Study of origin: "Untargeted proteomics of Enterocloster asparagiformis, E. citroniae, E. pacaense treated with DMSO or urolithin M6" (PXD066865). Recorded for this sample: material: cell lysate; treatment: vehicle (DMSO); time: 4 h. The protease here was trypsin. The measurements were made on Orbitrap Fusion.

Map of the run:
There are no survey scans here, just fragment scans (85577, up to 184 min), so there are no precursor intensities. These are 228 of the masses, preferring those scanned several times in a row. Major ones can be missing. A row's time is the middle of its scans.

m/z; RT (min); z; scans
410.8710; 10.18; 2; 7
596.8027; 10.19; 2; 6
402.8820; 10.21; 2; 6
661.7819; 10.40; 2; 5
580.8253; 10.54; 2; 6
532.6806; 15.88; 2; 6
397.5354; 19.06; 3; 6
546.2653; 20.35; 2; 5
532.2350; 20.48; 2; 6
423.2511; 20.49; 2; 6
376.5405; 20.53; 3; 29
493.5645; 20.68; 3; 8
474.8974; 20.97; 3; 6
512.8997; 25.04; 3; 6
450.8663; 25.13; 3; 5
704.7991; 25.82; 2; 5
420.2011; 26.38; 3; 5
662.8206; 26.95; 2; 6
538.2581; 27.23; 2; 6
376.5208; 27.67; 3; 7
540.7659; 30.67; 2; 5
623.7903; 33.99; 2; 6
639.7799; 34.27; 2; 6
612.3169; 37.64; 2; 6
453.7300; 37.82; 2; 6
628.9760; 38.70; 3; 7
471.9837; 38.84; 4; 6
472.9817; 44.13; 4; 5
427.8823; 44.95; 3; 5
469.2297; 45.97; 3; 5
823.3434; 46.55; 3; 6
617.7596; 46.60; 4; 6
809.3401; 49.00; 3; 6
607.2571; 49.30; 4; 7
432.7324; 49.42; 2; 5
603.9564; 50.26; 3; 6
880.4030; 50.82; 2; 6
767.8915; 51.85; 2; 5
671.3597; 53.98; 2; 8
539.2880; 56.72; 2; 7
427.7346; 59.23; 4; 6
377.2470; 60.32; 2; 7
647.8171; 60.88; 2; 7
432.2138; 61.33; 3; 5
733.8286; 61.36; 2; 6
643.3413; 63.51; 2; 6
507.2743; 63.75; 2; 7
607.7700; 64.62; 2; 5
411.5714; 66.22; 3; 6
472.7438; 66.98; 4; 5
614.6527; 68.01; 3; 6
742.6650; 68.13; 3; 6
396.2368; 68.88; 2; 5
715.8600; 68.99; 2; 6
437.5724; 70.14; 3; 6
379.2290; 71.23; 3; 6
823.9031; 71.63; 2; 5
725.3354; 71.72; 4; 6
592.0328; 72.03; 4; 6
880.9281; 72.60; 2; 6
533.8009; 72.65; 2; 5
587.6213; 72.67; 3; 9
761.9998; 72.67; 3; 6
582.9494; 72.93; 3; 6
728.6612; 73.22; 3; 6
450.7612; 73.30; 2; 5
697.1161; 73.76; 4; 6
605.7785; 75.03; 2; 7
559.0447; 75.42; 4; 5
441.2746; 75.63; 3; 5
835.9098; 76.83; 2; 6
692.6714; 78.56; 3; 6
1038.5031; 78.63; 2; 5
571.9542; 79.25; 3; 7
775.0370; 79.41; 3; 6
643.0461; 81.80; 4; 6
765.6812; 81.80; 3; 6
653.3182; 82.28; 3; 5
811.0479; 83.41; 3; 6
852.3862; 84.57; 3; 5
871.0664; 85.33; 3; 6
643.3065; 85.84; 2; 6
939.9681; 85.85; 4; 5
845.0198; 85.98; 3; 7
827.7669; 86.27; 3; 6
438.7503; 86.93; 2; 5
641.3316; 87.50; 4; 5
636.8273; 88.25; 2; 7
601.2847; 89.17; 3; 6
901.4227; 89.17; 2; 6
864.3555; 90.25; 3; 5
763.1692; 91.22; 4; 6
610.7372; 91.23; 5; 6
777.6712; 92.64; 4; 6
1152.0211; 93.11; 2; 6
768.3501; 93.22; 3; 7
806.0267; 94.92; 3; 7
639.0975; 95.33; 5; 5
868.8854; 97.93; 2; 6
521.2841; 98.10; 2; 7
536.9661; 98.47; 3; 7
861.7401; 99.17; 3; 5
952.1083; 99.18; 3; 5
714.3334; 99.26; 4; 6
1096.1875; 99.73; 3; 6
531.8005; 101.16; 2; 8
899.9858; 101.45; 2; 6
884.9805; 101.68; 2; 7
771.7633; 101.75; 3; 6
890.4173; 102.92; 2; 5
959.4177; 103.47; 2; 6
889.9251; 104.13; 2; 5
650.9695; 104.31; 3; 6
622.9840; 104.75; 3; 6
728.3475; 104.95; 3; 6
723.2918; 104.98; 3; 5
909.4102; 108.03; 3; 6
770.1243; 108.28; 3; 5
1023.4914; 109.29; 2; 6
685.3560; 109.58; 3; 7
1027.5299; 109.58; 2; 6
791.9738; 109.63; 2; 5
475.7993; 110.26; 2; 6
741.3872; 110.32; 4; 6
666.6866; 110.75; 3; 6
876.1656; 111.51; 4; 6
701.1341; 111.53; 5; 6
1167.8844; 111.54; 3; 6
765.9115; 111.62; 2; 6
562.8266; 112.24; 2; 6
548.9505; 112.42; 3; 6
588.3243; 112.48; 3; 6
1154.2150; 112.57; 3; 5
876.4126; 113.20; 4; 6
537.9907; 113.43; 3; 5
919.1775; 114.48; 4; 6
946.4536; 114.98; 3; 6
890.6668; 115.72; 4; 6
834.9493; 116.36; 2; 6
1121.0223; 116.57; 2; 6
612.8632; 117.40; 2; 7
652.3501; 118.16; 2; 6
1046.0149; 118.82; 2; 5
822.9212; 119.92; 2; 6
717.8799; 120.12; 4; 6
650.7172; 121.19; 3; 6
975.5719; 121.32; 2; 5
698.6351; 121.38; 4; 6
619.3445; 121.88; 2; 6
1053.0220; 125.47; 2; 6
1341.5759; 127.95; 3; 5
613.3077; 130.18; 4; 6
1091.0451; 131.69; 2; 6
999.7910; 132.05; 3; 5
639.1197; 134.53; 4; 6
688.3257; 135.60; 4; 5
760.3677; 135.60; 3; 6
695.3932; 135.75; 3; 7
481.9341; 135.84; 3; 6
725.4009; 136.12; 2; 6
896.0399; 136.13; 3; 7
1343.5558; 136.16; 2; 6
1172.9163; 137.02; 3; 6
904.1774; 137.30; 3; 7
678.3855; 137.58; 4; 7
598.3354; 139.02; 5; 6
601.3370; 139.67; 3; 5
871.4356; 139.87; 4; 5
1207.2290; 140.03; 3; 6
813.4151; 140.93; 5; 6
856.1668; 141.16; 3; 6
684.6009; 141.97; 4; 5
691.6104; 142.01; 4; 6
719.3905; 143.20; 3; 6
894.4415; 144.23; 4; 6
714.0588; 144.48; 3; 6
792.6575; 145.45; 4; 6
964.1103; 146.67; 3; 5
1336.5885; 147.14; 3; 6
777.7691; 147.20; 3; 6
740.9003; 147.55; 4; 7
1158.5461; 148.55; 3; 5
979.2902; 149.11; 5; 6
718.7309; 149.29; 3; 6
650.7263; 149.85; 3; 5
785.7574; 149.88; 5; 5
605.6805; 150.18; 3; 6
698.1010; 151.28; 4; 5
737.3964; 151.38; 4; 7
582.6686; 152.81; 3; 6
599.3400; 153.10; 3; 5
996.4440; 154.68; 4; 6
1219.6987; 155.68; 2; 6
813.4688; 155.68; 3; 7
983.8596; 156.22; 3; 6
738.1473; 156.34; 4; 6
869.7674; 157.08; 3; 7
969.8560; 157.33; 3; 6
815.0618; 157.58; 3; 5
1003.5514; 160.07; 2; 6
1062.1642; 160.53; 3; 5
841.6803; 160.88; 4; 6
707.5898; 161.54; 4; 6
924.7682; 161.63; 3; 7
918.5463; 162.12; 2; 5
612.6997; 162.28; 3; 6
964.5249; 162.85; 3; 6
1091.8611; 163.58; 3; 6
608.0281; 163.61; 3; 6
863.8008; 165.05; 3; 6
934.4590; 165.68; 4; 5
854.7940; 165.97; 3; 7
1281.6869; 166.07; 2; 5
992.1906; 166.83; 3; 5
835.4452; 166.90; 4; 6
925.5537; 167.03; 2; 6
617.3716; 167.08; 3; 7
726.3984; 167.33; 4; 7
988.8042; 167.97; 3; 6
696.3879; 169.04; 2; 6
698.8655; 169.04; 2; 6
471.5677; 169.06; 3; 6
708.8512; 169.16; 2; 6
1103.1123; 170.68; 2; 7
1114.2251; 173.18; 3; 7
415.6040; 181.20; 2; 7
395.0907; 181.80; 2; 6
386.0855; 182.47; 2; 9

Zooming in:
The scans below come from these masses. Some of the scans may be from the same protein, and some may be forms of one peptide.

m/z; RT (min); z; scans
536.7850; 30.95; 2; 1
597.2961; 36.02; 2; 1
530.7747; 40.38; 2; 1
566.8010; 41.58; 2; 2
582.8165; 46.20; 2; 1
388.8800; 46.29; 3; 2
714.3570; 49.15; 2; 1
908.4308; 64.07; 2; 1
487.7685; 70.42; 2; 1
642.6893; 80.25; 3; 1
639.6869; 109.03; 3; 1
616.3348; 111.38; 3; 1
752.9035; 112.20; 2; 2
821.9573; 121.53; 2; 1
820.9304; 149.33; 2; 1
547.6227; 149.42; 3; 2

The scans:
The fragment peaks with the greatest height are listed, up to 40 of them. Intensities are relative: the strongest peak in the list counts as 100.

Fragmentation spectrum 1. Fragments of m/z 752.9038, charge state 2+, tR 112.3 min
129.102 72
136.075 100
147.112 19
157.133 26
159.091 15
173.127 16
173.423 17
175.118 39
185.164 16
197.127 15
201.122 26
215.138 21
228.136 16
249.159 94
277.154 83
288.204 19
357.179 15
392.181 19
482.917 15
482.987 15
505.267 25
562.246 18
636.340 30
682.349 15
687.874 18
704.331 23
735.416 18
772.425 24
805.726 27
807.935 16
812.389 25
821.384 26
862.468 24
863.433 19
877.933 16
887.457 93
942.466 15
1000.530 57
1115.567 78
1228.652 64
Peak labels: 175.118 y1 +R | 288.204 y2 +I | 772.425 y6 | 887.457 y7 +D | 1000.530 y8 +I | 1115.567 y9 +D | 1228.652 y10 +L | 277.154 b2 +IY | 505.267 b4 +LD | 249.159 a2 | 392.181 YLD internal | 136.075 imm. Y
ID: IYLDIDENQIIR
Estimated probability: 0.99
Also possible: none
From: Fe-S cluster assembly scaffold protein NifU (nifU, A0ABV1D9V6, Enterocloster hominis)

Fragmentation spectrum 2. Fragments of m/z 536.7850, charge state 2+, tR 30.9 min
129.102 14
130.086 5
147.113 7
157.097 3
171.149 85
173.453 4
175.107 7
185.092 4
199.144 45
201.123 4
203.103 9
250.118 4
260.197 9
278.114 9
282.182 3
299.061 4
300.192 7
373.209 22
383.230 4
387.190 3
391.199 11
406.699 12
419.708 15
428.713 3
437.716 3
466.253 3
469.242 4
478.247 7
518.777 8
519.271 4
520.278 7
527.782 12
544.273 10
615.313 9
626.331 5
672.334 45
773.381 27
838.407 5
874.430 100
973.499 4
Peak labels: 147.113 y1 +K | 373.209 y3 +PE | 544.273 y5 +GN | 615.313 y6 +A | 672.334 y7 +G | 773.381 y8 +T | 387.190 y8^2 | 874.430 y9 +T | 437.716 y9^2 | 973.499 y10 +V | 199.144 b2 +VV | 300.192 b3 +T | 129.102 y1-H2O | 130.086 y1-NH3 | 469.242 y4-H2O | 428.713 y9-H2O^2 | 478.247 y10-H2O^2 | 282.182 b3-H2O | 383.230 b4-H2O | 171.149 a2 | 527.782 prec-H2O^2 | 175.107 TT-CO internal | 185.092 TT-H2O internal | 201.123 VT internal | 203.103 TT internal
ID: VVTTGAGNPEK
Estimated probability: 0.99
Also possible: none
From: Probable nitronate monooxygenase (CLOSTASPAR_01148, C0CVZ4, [Clostridium] asparagiforme)

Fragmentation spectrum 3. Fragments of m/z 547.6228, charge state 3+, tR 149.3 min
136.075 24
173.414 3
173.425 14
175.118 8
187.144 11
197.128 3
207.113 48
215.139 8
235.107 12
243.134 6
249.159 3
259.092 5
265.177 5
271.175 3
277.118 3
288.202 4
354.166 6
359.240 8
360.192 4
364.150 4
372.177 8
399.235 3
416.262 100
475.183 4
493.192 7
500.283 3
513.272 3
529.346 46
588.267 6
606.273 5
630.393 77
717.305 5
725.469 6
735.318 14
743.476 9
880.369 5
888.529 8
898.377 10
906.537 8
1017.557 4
Peak labels: 175.118 y1 +R | 288.202 y2 +L | 359.240 y3 +A | 416.262 y4 +G | 529.346 y5 +L | 265.177 y5^2 | 630.393 y6 +T | 743.476 y7 +L | 906.537 y8 +Y | 235.107 b2 +SF | 364.150 b3 +E | 493.192 b4 +E | 606.273 b5 +L | 735.318 b6 +E | 898.377 b7 +Y | 271.175 y2-NH3 | 399.235 y4-NH3 | 725.469 y7-H2O | 888.529 y8-H2O | 475.183 b4-H2O | 588.267 b5-H2O | 717.305 b6-H2O | 880.369 b7-H2O | 207.113 a2 | 187.144 LT-CO internal | 197.128 LT-H2O internal | 215.139 LT internal | 243.134 EL internal | 259.092 EE internal | 277.118 FE internal | 354.166 EEL-H2O internal | 372.177 EEL internal | 136.075 imm. Y
ID: SFEELEYLTLGALR
Estimated probability: 0.99
Also possible: none
From: Probable nitronate monooxygenase (CLOSTASPAR_01148, C0CVZ4, [Clostridium] asparagiforme)

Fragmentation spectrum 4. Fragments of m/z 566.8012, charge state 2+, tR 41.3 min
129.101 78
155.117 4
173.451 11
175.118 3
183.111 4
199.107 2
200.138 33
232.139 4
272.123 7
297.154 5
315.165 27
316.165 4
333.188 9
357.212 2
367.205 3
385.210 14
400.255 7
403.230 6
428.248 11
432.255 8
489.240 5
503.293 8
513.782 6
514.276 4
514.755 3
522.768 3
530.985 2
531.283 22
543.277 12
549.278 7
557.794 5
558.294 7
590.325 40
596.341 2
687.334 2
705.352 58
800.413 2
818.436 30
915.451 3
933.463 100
Peak labels: 175.118 y1 +R | 232.139 y2 +G | 333.188 y3 +T | 432.255 y4 +V | 503.293 y5 +A | 590.325 y6 +S | 705.352 y7 +D | 818.436 y8 +I | 933.463 y9 +D | 531.283 y10^2 +K | 200.138 b2 +AK | 315.165 b3 +D | 428.248 b4 +I | 543.277 b5 +D | 800.413 b8 +SAV | 316.165 y3-NH3 | 915.451 y9-H2O | 522.768 y10-NH3^2 | 183.111 b2-NH3 | 297.154 b3-H2O | 400.255 a4 | 557.794 prec-H2O^2 | 357.212 KDI internal
ID: AKDIDSAVTGR
Estimated probability: 0.99
Also possible: none
From: Probable nitronate monooxygenase (CLOSTASPAR_01148, C0CVZ4, [Clostridium] asparagiforme)

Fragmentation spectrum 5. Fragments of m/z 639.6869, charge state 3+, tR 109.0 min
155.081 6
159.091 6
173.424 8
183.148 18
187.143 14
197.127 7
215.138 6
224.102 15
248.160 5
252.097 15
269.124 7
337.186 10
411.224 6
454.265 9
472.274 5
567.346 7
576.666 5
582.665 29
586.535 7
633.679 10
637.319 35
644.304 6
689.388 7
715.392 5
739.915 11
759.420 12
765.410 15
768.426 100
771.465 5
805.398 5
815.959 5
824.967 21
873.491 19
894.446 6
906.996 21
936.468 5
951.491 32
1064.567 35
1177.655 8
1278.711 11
Peak labels: 248.160 y2 +TK | 411.224 y3 +Y | 637.319 y5 +PE | 765.410 y6 +K | 951.491 y7 +W | 1064.567 y8 +I | 1177.655 y9 +L | 1278.711 y10 +T | 739.915 y12^2 +TV | 768.426 y13^2 +G | 824.967 y14^2 +I | 873.491 y15^2 +P | 582.665 y15^3 | 269.124 b3 +NGP | 689.388 b13^2 | 759.420 y13-H2O^2 | 815.959 y14-H2O^2 | 252.097 b3-NH3 | 633.679 prec-H2O^3 | 155.081 GP internal | 187.143 TL-CO internal | 197.127 TL-H2O internal | 215.138 TL internal | 159.091 imm. W
ID: NGPIGTVTLIWKPEYTK
Estimated probability: 0.99
Also possible: none
From: Replicative DNA helicase (dnaB, A0A3E2V3R4, Enterocloster citroniae)

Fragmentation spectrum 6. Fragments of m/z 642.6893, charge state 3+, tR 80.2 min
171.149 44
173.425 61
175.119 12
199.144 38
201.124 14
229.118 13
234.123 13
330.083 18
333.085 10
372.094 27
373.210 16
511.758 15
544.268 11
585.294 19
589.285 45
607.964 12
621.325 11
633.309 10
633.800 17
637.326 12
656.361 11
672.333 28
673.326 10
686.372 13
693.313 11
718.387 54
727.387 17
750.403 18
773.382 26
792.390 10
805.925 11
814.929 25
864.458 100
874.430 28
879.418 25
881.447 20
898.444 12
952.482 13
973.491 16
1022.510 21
Relative to scan 2, the neutral mass is about 853.49 Da heavier. Recurring here: scan 2's b2, y3, y5, y7, y8, y9 and y10. Moved by the same mass, divided by the ion's charge: scan 2's y9^2 to 864.458 (y17^2 here).
Peak labels: 373.210 y3 +PEK | 544.268 y5 +GN | 672.333 y7 +GA | 773.382 y8 +T | 874.430 y9 +T | 973.491 y10 +V | 750.403 y15^2 | 814.929 y16^2 +E | 864.458 y17^2 +V | 199.144 b2 +VV | 805.925 y16-H2O^2 | 171.149 a2 | 201.124 VT internal | 229.118 VE internal
ID: VVVEEGIKVVTTGAGNPEK
Estimated probability: 0.99
Also possible: none
From: Probable nitronate monooxygenase (CLOSTASPAR_01148, C0CVZ4, [Clostridium] asparagiforme)

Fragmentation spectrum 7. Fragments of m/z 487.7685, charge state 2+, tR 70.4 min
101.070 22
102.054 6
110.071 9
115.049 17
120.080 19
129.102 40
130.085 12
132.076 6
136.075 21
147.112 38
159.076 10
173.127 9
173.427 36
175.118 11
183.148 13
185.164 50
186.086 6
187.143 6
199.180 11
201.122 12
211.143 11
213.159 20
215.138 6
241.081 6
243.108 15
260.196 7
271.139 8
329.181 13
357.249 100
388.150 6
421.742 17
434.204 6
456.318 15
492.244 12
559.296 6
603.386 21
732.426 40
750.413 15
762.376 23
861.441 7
Peak labels: 147.112 y1 +K | 260.196 y2 +I | 357.249 y3 +P | 456.318 y4 +V | 603.386 y5 +F | 732.426 y6 +E | 115.049 b2 +GG | 243.108 b3 +Q | 129.102 y1-H2O | 130.085 y1-NH3 | 421.742 y7-H2O^2 | 183.148 PI-CO internal | 186.086 GQ internal | 211.143 PI internal | 101.070 imm. Q | 102.054 imm. E | 120.080 imm. F
ID: GGQEFVPIK
Estimated probability: 0.99
Also possible: none
From: Replicative DNA helicase (dnaB, A0A3E2V3R4, Enterocloster citroniae)

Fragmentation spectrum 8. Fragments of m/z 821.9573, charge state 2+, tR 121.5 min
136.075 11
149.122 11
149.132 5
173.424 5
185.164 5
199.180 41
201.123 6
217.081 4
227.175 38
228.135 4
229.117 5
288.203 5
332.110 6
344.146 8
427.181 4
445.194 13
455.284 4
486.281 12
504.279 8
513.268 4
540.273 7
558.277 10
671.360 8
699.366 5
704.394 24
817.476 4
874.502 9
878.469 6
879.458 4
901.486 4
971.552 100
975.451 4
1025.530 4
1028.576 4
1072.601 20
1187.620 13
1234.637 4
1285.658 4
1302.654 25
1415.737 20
Peak labels: 288.203 y2 +LR | 504.279 y4 +SE | 704.394 y6 +SI | 817.476 y7 +I | 874.502 y8 +G | 971.552 y9 +P | 486.281 y9^2 | 1072.601 y10 +T | 1187.620 y11 +D | 1302.654 y12 +D | 1415.737 y13 +I | 227.175 b2 +LI | 455.284 b4 +ID | 671.360 b6 +DT | 699.366 y13-H2O^2 | 199.180 a2 | 201.123 IS internal | 217.081 DT internal | 229.117 ID internal | 332.110 DDT internal | 344.146 IDD internal | 445.194 IDDT internal
ID: LIIDDTPGISISELR selected as M+1
Estimated probability: 0.99
Also possible: none
From: Replicative DNA helicase (dnaB, A0A3E2V3R4, Enterocloster citroniae)

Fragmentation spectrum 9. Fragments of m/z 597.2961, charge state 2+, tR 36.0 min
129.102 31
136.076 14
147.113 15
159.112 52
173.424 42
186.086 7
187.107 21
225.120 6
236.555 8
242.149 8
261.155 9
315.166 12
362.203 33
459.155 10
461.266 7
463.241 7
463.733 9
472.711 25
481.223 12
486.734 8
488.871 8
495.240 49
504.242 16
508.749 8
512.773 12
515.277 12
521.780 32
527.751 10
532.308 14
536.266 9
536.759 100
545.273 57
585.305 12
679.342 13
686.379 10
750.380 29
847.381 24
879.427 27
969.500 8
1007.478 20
Peak labels: 147.113 y1 +K | 261.155 y2 +N | 362.203 y3 +T | 461.266 y4 +V | 532.308 y5 +A | 679.342 y6 +M[Oxidation] | 750.380 y7 +A | 879.427 y8 +E | 1007.478 y9 +Q | 504.242 y9^2 | 187.107 b2 +SV | 315.166 b3 +Q | 129.102 y1-H2O | 515.277 y5-NH3 | 686.379 y7-CH4SO | 495.240 y9-H2O^2 | 159.112 a2
ID: SVQEAM[Oxidation]AVTNK
Estimated probability: 0.99
Also possible: none
From: Fe-S cluster assembly scaffold protein NifU (nifU, A0ABV1D9V6, Enterocloster hominis)

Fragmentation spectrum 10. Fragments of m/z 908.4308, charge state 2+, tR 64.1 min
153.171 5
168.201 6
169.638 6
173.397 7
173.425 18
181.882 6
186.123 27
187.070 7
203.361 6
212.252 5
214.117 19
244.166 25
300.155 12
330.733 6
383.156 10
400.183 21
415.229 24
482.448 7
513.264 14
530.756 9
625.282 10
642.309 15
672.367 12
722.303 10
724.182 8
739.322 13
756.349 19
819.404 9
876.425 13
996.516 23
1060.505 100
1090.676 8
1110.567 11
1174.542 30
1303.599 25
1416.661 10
Peak labels: 244.166 y2 +PK | 415.229 y4 +GN | 672.367 y7 +GTV | 819.404 y8 +M[Oxidation] | 876.425 y9 +G | 1060.505 y11 +PS | 530.756 y11^2 | 1174.542 y12 +N | 1303.599 y13 +E | 1416.661 y14 +L | 214.117 b2 +NV | 400.183 b4 +GE | 513.264 b5 +L | 642.309 b6 +E | 756.349 b7 +N | 383.156 b4-NH3 | 625.282 b6-NH3 | 739.322 b7-NH3 | 186.123 a2 | 187.070 GE internal | 300.155 GEL internal
ID: NVGELENPSGM[Oxidation]GTVGNPK
Estimated probability: 0.99
Also possible: none
From: Fe-S cluster assembly scaffold protein NifU (nifU, A0ABV1D9V6, Enterocloster hominis)

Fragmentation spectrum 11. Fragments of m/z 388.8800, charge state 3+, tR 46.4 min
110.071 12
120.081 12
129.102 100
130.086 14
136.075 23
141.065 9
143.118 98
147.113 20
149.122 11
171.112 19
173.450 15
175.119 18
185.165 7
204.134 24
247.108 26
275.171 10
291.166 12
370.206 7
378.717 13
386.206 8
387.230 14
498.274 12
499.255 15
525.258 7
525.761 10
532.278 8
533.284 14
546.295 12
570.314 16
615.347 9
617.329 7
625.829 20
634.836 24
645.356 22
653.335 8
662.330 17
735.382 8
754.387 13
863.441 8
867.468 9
Peak labels: 147.113 y1 +K | 204.134 y2 +G | 275.171 y3 +A | 532.278 y5 +EQ | 645.356 y6 +L | 387.230 y7^2 +K | 129.102 y1-H2O | 130.086 y1-NH3 | 386.206 y4-NH3 | 378.717 y7-NH3^2 | 615.347 b5-H2O | 136.075 imm. Y
ID: EYVKLEQAGK
Estimated probability: 0.99
Also possible: none
From: Probable nitronate monooxygenase (CLOSTASPAR_01148, C0CVZ4, [Clostridium] asparagiforme)

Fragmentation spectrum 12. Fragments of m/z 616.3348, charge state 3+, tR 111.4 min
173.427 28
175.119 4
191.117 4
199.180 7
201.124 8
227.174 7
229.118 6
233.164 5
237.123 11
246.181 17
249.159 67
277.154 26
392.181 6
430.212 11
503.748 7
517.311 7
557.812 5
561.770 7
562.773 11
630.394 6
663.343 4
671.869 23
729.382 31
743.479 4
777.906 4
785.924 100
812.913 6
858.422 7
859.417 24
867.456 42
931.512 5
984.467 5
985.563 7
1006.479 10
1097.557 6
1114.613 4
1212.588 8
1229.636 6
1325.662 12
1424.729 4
Relative to scan 1, the neutral mass is about 342.19 Da heavier. Shared peaks include that scan's b2. Moved by the same mass: scan 1's y1 to 517.311 (y4 here), y2 to 630.394 (y5 here), y6 to 1114.613 (y9 here), y7 to 1229.636 (y10 here).
Peak labels: 246.181 y2 +VK | 517.311 y4 +RD | 630.394 y5 +I | 743.479 y6 +I | 985.563 y8 +NQ | 1114.613 y9 +E | 557.812 y9^2 | 1229.636 y10 +D | 671.869 y11^2 +I | 729.382 y12^2 +D | 785.924 y13^2 +L | 867.456 y14^2 +Y | 277.154 b2 +IY | 249.159 a2 | 199.180 II-CO internal | 201.124 LD-CO internal | 227.174 II internal | 229.118 LD internal | 392.181 YLD internal
ID: IYLDIDENQIIRDVK
Estimated probability: 0.99
Also possible: none
From: Fe-S cluster assembly scaffold protein NifU (nifU, A0ABV1D9V6, Enterocloster hominis)

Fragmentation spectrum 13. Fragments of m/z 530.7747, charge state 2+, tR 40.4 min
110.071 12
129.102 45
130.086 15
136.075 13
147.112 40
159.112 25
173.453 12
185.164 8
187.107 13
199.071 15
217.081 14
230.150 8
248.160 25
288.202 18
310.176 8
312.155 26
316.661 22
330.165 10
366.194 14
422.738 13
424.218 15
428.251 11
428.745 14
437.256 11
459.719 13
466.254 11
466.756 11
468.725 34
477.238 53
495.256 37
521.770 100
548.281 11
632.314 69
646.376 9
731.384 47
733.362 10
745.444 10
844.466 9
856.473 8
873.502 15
Peak labels: 147.112 y1 +K | 310.176 y2 +Y | 424.218 y3 +N | 495.256 y4 +A | 632.314 y5 +H | 316.661 y5^2 | 731.384 y6 +V | 366.194 y6^2 | 844.466 y7 +I | 422.738 y7^2 | 466.254 y8^2 +S | 217.081 b2 +ES | 330.165 b3 +I | 129.102 y1-H2O | 130.086 y1-NH3 | 199.071 b2-H2O | 312.155 b3-H2O | 548.281 b5-H2O | 733.362 b7-H2O | 521.770 prec-H2O^2 | 110.071 imm. H | 136.075 imm. Y | 466.756 y8^2+i
ID: ESIVHANYK
Estimated probability: 0.99
Also possible: none
From: Probable nitronate monooxygenase (CLOSTASPAR_01148, C0CVZ4, [Clostridium] asparagiforme)

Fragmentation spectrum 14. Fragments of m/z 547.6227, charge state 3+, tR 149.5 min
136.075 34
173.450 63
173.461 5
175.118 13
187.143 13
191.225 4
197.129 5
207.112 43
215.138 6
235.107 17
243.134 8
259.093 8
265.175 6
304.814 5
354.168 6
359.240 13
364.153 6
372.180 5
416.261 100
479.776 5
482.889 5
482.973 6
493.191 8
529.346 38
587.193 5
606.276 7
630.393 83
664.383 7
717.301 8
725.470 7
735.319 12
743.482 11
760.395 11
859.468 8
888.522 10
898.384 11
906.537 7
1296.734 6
Same precursor as scan 3 and at about the same time. Shared peaks include that scan's y1, y3, y4, y5, y5^2, y6, y7 and y8.
Peak labels: 175.118 y1 +R | 359.240 y3 +AL | 416.261 y4 +G | 529.346 y5 +L | 265.175 y5^2 | 630.393 y6 +T | 743.482 y7 +L | 906.537 y8 +Y | 235.107 b2 +SF | 364.153 b3 +E | 493.191 b4 +E | 606.276 b5 +L | 735.319 b6 +E | 898.384 b7 +Y | 725.470 y7-H2O | 888.522 y8-H2O | 717.301 b6-H2O | 207.112 a2 | 187.143 LT-CO internal | 197.129 LT-H2O internal | 215.138 LT internal | 243.134 EL internal | 259.093 EE internal | 136.075 imm. Y
ID: SFEELEYLTLGALR
Estimated probability: 0.99
Also possible: none
From: Probable nitronate monooxygenase (CLOSTASPAR_01148, C0CVZ4, [Clostridium] asparagiforme)

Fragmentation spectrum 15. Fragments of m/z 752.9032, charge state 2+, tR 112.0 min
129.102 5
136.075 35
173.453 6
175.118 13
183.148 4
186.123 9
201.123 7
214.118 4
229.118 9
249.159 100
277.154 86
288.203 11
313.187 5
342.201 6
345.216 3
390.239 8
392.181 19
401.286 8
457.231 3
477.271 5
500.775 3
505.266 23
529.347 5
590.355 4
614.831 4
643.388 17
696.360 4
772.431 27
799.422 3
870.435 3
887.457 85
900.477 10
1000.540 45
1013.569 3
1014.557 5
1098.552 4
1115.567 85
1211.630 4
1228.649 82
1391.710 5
Same precursor as scan 1 and at about the same time. Recurring here: scan 1's b4, y1, y2, y6, y7, y8, y9 and y10.
Peak labels: 175.118 y1 +R | 288.203 y2 +I | 401.286 y3 +I | 529.347 y4 +Q | 643.388 y5 +N | 772.431 y6 +E | 887.457 y7 +D | 1000.540 y8 +I | 500.775 y8^2 | 1115.567 y9 +D | 1228.649 y10 +L | 614.831 y10^2 | 1391.710 y11 +Y | 696.360 y11^2 | 277.154 b2 +IY | 390.239 b3 +L | 505.266 b4 +D | 870.435 y7-NH3 | 1098.552 y9-NH3 | 1211.630 y10-NH3 | 249.159 a2 | 477.271 a4 | 201.123 LD-CO internal | 229.118 LD internal | 342.201 LDI internal | 392.181 YLD internal | 457.231 LDID internal | 136.075 imm. Y
ID: IYLDIDENQIIR
Estimated probability: 0.99
Also possible: none
From: Fe-S cluster assembly scaffold protein NifU (nifU, A0ABV1D9V6, Enterocloster hominis)

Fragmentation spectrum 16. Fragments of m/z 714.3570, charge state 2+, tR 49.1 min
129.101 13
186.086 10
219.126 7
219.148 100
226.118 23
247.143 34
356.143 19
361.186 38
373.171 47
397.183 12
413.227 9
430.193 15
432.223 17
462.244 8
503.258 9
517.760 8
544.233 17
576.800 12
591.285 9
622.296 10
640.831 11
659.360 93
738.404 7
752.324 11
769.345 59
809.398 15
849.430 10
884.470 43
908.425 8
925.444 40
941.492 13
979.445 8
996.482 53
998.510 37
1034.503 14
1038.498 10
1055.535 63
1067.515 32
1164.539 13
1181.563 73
Peak labels: 373.171 y3 +PQE | 430.193 y4 +G | 544.233 y6 +GG | 769.345 y8 +PQ | 925.444 y9 +R | 996.482 y10 +A | 1067.515 y11 +A | 1181.563 y12 +N | 591.285 y12^2 | 247.143 b2 +FV | 361.186 b3 +N | 432.223 b4 +A | 503.258 b5 +A | 659.360 b6 +R | 884.470 b8 +PQ | 941.492 b9 +G | 998.510 b10 +G | 1055.535 b11 +G | 576.800 b12^2 +P | 640.831 b13^2 +Q | 356.143 y3-NH3 | 752.324 y8-NH3 | 908.425 y9-NH3 | 1164.539 y12-NH3 | 738.404 b7-H2O | 462.244 b9-H2O^2 | 219.148 a2 | 186.086 NA internal | 226.118 PQ internal | 397.183 PQGGG internal | 413.227 NAAR internal
ID: FVNAARPQGGGPQE
Estimated probability: 0.99
Also possible: none
From: Replicative DNA helicase (dnaB, A0A3E2V3R4, Enterocloster citroniae)

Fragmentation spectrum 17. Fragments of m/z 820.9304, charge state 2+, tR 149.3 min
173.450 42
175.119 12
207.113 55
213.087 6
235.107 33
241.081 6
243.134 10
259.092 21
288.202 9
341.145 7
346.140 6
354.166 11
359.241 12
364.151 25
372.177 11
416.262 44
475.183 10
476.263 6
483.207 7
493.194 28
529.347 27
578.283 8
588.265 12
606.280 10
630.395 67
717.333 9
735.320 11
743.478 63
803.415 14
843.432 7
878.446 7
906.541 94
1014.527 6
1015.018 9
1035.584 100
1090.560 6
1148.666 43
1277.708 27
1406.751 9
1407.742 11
The same neutral mass as scan 14, in a different charge state and at about the same time. Recurring here: that scan's b6, y1, y3, y4, y5, y6, y7 and y8.
Peak labels: 175.119 y1 +R | 288.202 y2 +L | 359.241 y3 +A | 416.262 y4 +G | 529.347 y5 +L | 630.395 y6 +T | 743.478 y7 +L | 906.541 y8 +Y | 1035.584 y9 +E | 1148.666 y10 +L | 1277.708 y11 +E | 1406.751 y12 +E | 235.107 b2 +SF | 364.151 b3 +E | 493.194 b4 +E | 606.280 b5 +L | 735.320 b6 +E | 346.140 b3-H2O | 475.183 b4-H2O | 588.265 b5-H2O | 207.113 a2 | 578.283 a5 | 241.081 EE-H2O internal | 243.134 EL internal | 259.092 EE internal | 354.166 EEL-H2O internal | 372.177 EEL internal
ID: SFEELEYLTLGALR
Estimated probability: 0.99
Also possible: none
From: Probable nitronate monooxygenase (CLOSTASPAR_01148, C0CVZ4, [Clostridium] asparagiforme)

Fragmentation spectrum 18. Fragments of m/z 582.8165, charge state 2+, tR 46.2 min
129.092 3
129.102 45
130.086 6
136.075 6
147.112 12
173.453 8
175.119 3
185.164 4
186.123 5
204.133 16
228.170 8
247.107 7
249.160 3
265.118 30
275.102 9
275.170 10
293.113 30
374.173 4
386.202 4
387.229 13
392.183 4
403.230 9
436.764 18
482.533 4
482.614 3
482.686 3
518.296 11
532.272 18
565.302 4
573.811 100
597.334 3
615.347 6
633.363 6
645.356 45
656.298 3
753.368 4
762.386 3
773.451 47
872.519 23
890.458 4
Same neutral mass as scan 11, at another charge and at about the same time. The peaks in common include that scan's y1, y2, y3, y5, y6 and y7^2.
Peak labels: 147.112 y1 +K | 204.133 y2 +G | 275.170 y3 +A | 403.230 y4 +Q | 532.272 y5 +E | 645.356 y6 +L | 773.451 y7 +K | 387.229 y7^2 | 872.519 y8 +V | 436.764 y8^2 | 518.296 y9^2 +Y | 293.113 b2 +EY | 392.183 b3 +V | 633.363 b5 +KL | 890.458 b7 +EQ | 129.102 y1-H2O | 130.086 y1-NH3 | 186.123 y2-H2O | 386.202 y4-NH3 | 275.102 b2-H2O | 374.173 b3-H2O | 615.347 b5-H2O | 265.118 a2 | 573.811 prec-H2O^2 | 228.170 VK internal | 136.075 imm. Y
ID: EYVKLEQAGK
Estimated probability: 0.99
Also possible: none
From: Probable nitronate monooxygenase (CLOSTASPAR_01148, C0CVZ4, [Clostridium] asparagiforme)

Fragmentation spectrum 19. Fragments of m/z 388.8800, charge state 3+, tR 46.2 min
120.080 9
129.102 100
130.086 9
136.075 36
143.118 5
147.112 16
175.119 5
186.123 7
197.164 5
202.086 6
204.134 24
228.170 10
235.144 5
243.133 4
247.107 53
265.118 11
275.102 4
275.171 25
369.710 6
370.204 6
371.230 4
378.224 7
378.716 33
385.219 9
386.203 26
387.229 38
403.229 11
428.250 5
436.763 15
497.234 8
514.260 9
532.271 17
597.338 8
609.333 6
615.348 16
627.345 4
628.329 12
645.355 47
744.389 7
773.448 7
The same precursor as scan 11 and at about the same time. Shared peaks include scan 11's y1, y2, y3, y5, y6 and y7^2.
Peak labels: 147.112 y1 +K | 204.134 y2 +G | 275.171 y3 +A | 403.229 y4 +Q | 532.271 y5 +E | 645.355 y6 +L | 773.448 y7 +K | 387.229 y7^2 | 436.763 y8^2 +V | 129.102 y1-H2O | 130.086 y1-NH3 | 186.123 y2-H2O | 385.219 y4-H2O | 386.203 y4-NH3 | 514.260 y5-H2O | 627.345 y6-H2O | 628.329 y6-NH3 | 378.224 y7-H2O^2 | 378.716 y7-NH3^2 | 428.250 y8-NH3^2 | 275.102 b2-H2O | 615.348 b5-H2O | 744.389 b6-H2O | 265.118 a2 | 228.170 VK internal | 243.133 LE internal | 371.230 KLE internal | 136.075 imm. Y
ID: EYVKLEQAGK
Estimated probability: 0.99
Also possible: none
From: Probable nitronate monooxygenase (CLOSTASPAR_01148, C0CVZ4, [Clostridium] asparagiforme)

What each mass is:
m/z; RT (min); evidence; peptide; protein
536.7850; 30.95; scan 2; VVTTGAGNPEK; Probable nitronate monooxygenase (C0CVZ4)
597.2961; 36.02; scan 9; SVQEAM[Oxidation]AVTNK; nifU
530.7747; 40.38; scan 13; ESIVHANYK; Probable nitronate monooxygenase (C0CVZ4)
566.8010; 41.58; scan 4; AKDIDSAVTGR; Probable nitronate monooxygenase (C0CVZ4)
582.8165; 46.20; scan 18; EYVKLEQAGK; Probable nitronate monooxygenase (C0CVZ4)
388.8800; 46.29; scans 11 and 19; EYVKLEQAGK; Probable nitronate monooxygenase (C0CVZ4)
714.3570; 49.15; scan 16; FVNAARPQGGGPQE; dnaB
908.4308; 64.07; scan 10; NVGELENPSGM[Oxidation]GTVGNPK; nifU
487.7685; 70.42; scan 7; GGQEFVPIK; dnaB
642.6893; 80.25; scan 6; VVVEEGIKVVTTGAGNPEK; Probable nitronate monooxygenase (C0CVZ4)
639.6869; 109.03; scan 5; NGPIGTVTLIWKPEYTK; dnaB
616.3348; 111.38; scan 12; IYLDIDENQIIRDVK; nifU
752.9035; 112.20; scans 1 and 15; IYLDIDENQIIR; nifU
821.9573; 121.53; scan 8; LIIDDTPGISISELR selected as M+1; dnaB
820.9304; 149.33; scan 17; SFEELEYLTLGALR; Probable nitronate monooxygenase (C0CVZ4)
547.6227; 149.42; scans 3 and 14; SFEELEYLTLGALR; Probable nitronate monooxygenase (C0CVZ4)

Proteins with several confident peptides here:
- Scans 1, 9, 10, 12 and 15: 4 peptides of Fe-S cluster assembly scaffold protein NifU (nifU, A0ABV1D9V6, Enterocloster hominis). These scans cover residues 15-32, 39-53 and 77-87 of its 145 residues.
- Scans 2, 3, 4, 6, 11, 13, 14, 17, 18 and 19: 6 peptides of Probable nitronate monooxygenase (CLOSTASPAR_01148, C0CVZ4, [Clostridium] asparagiforme). These scans cover residues 83-101, 199-207, 213-223 and 239-262 of its 308 residues.
- Scans 5, 7, 8 and 16: 4 peptides of Replicative DNA helicase (dnaB, A0A3E2V3R4, Enterocloster citroniae). These scans cover residues 155-163, 288-302 and 422-452 of its 452 residues.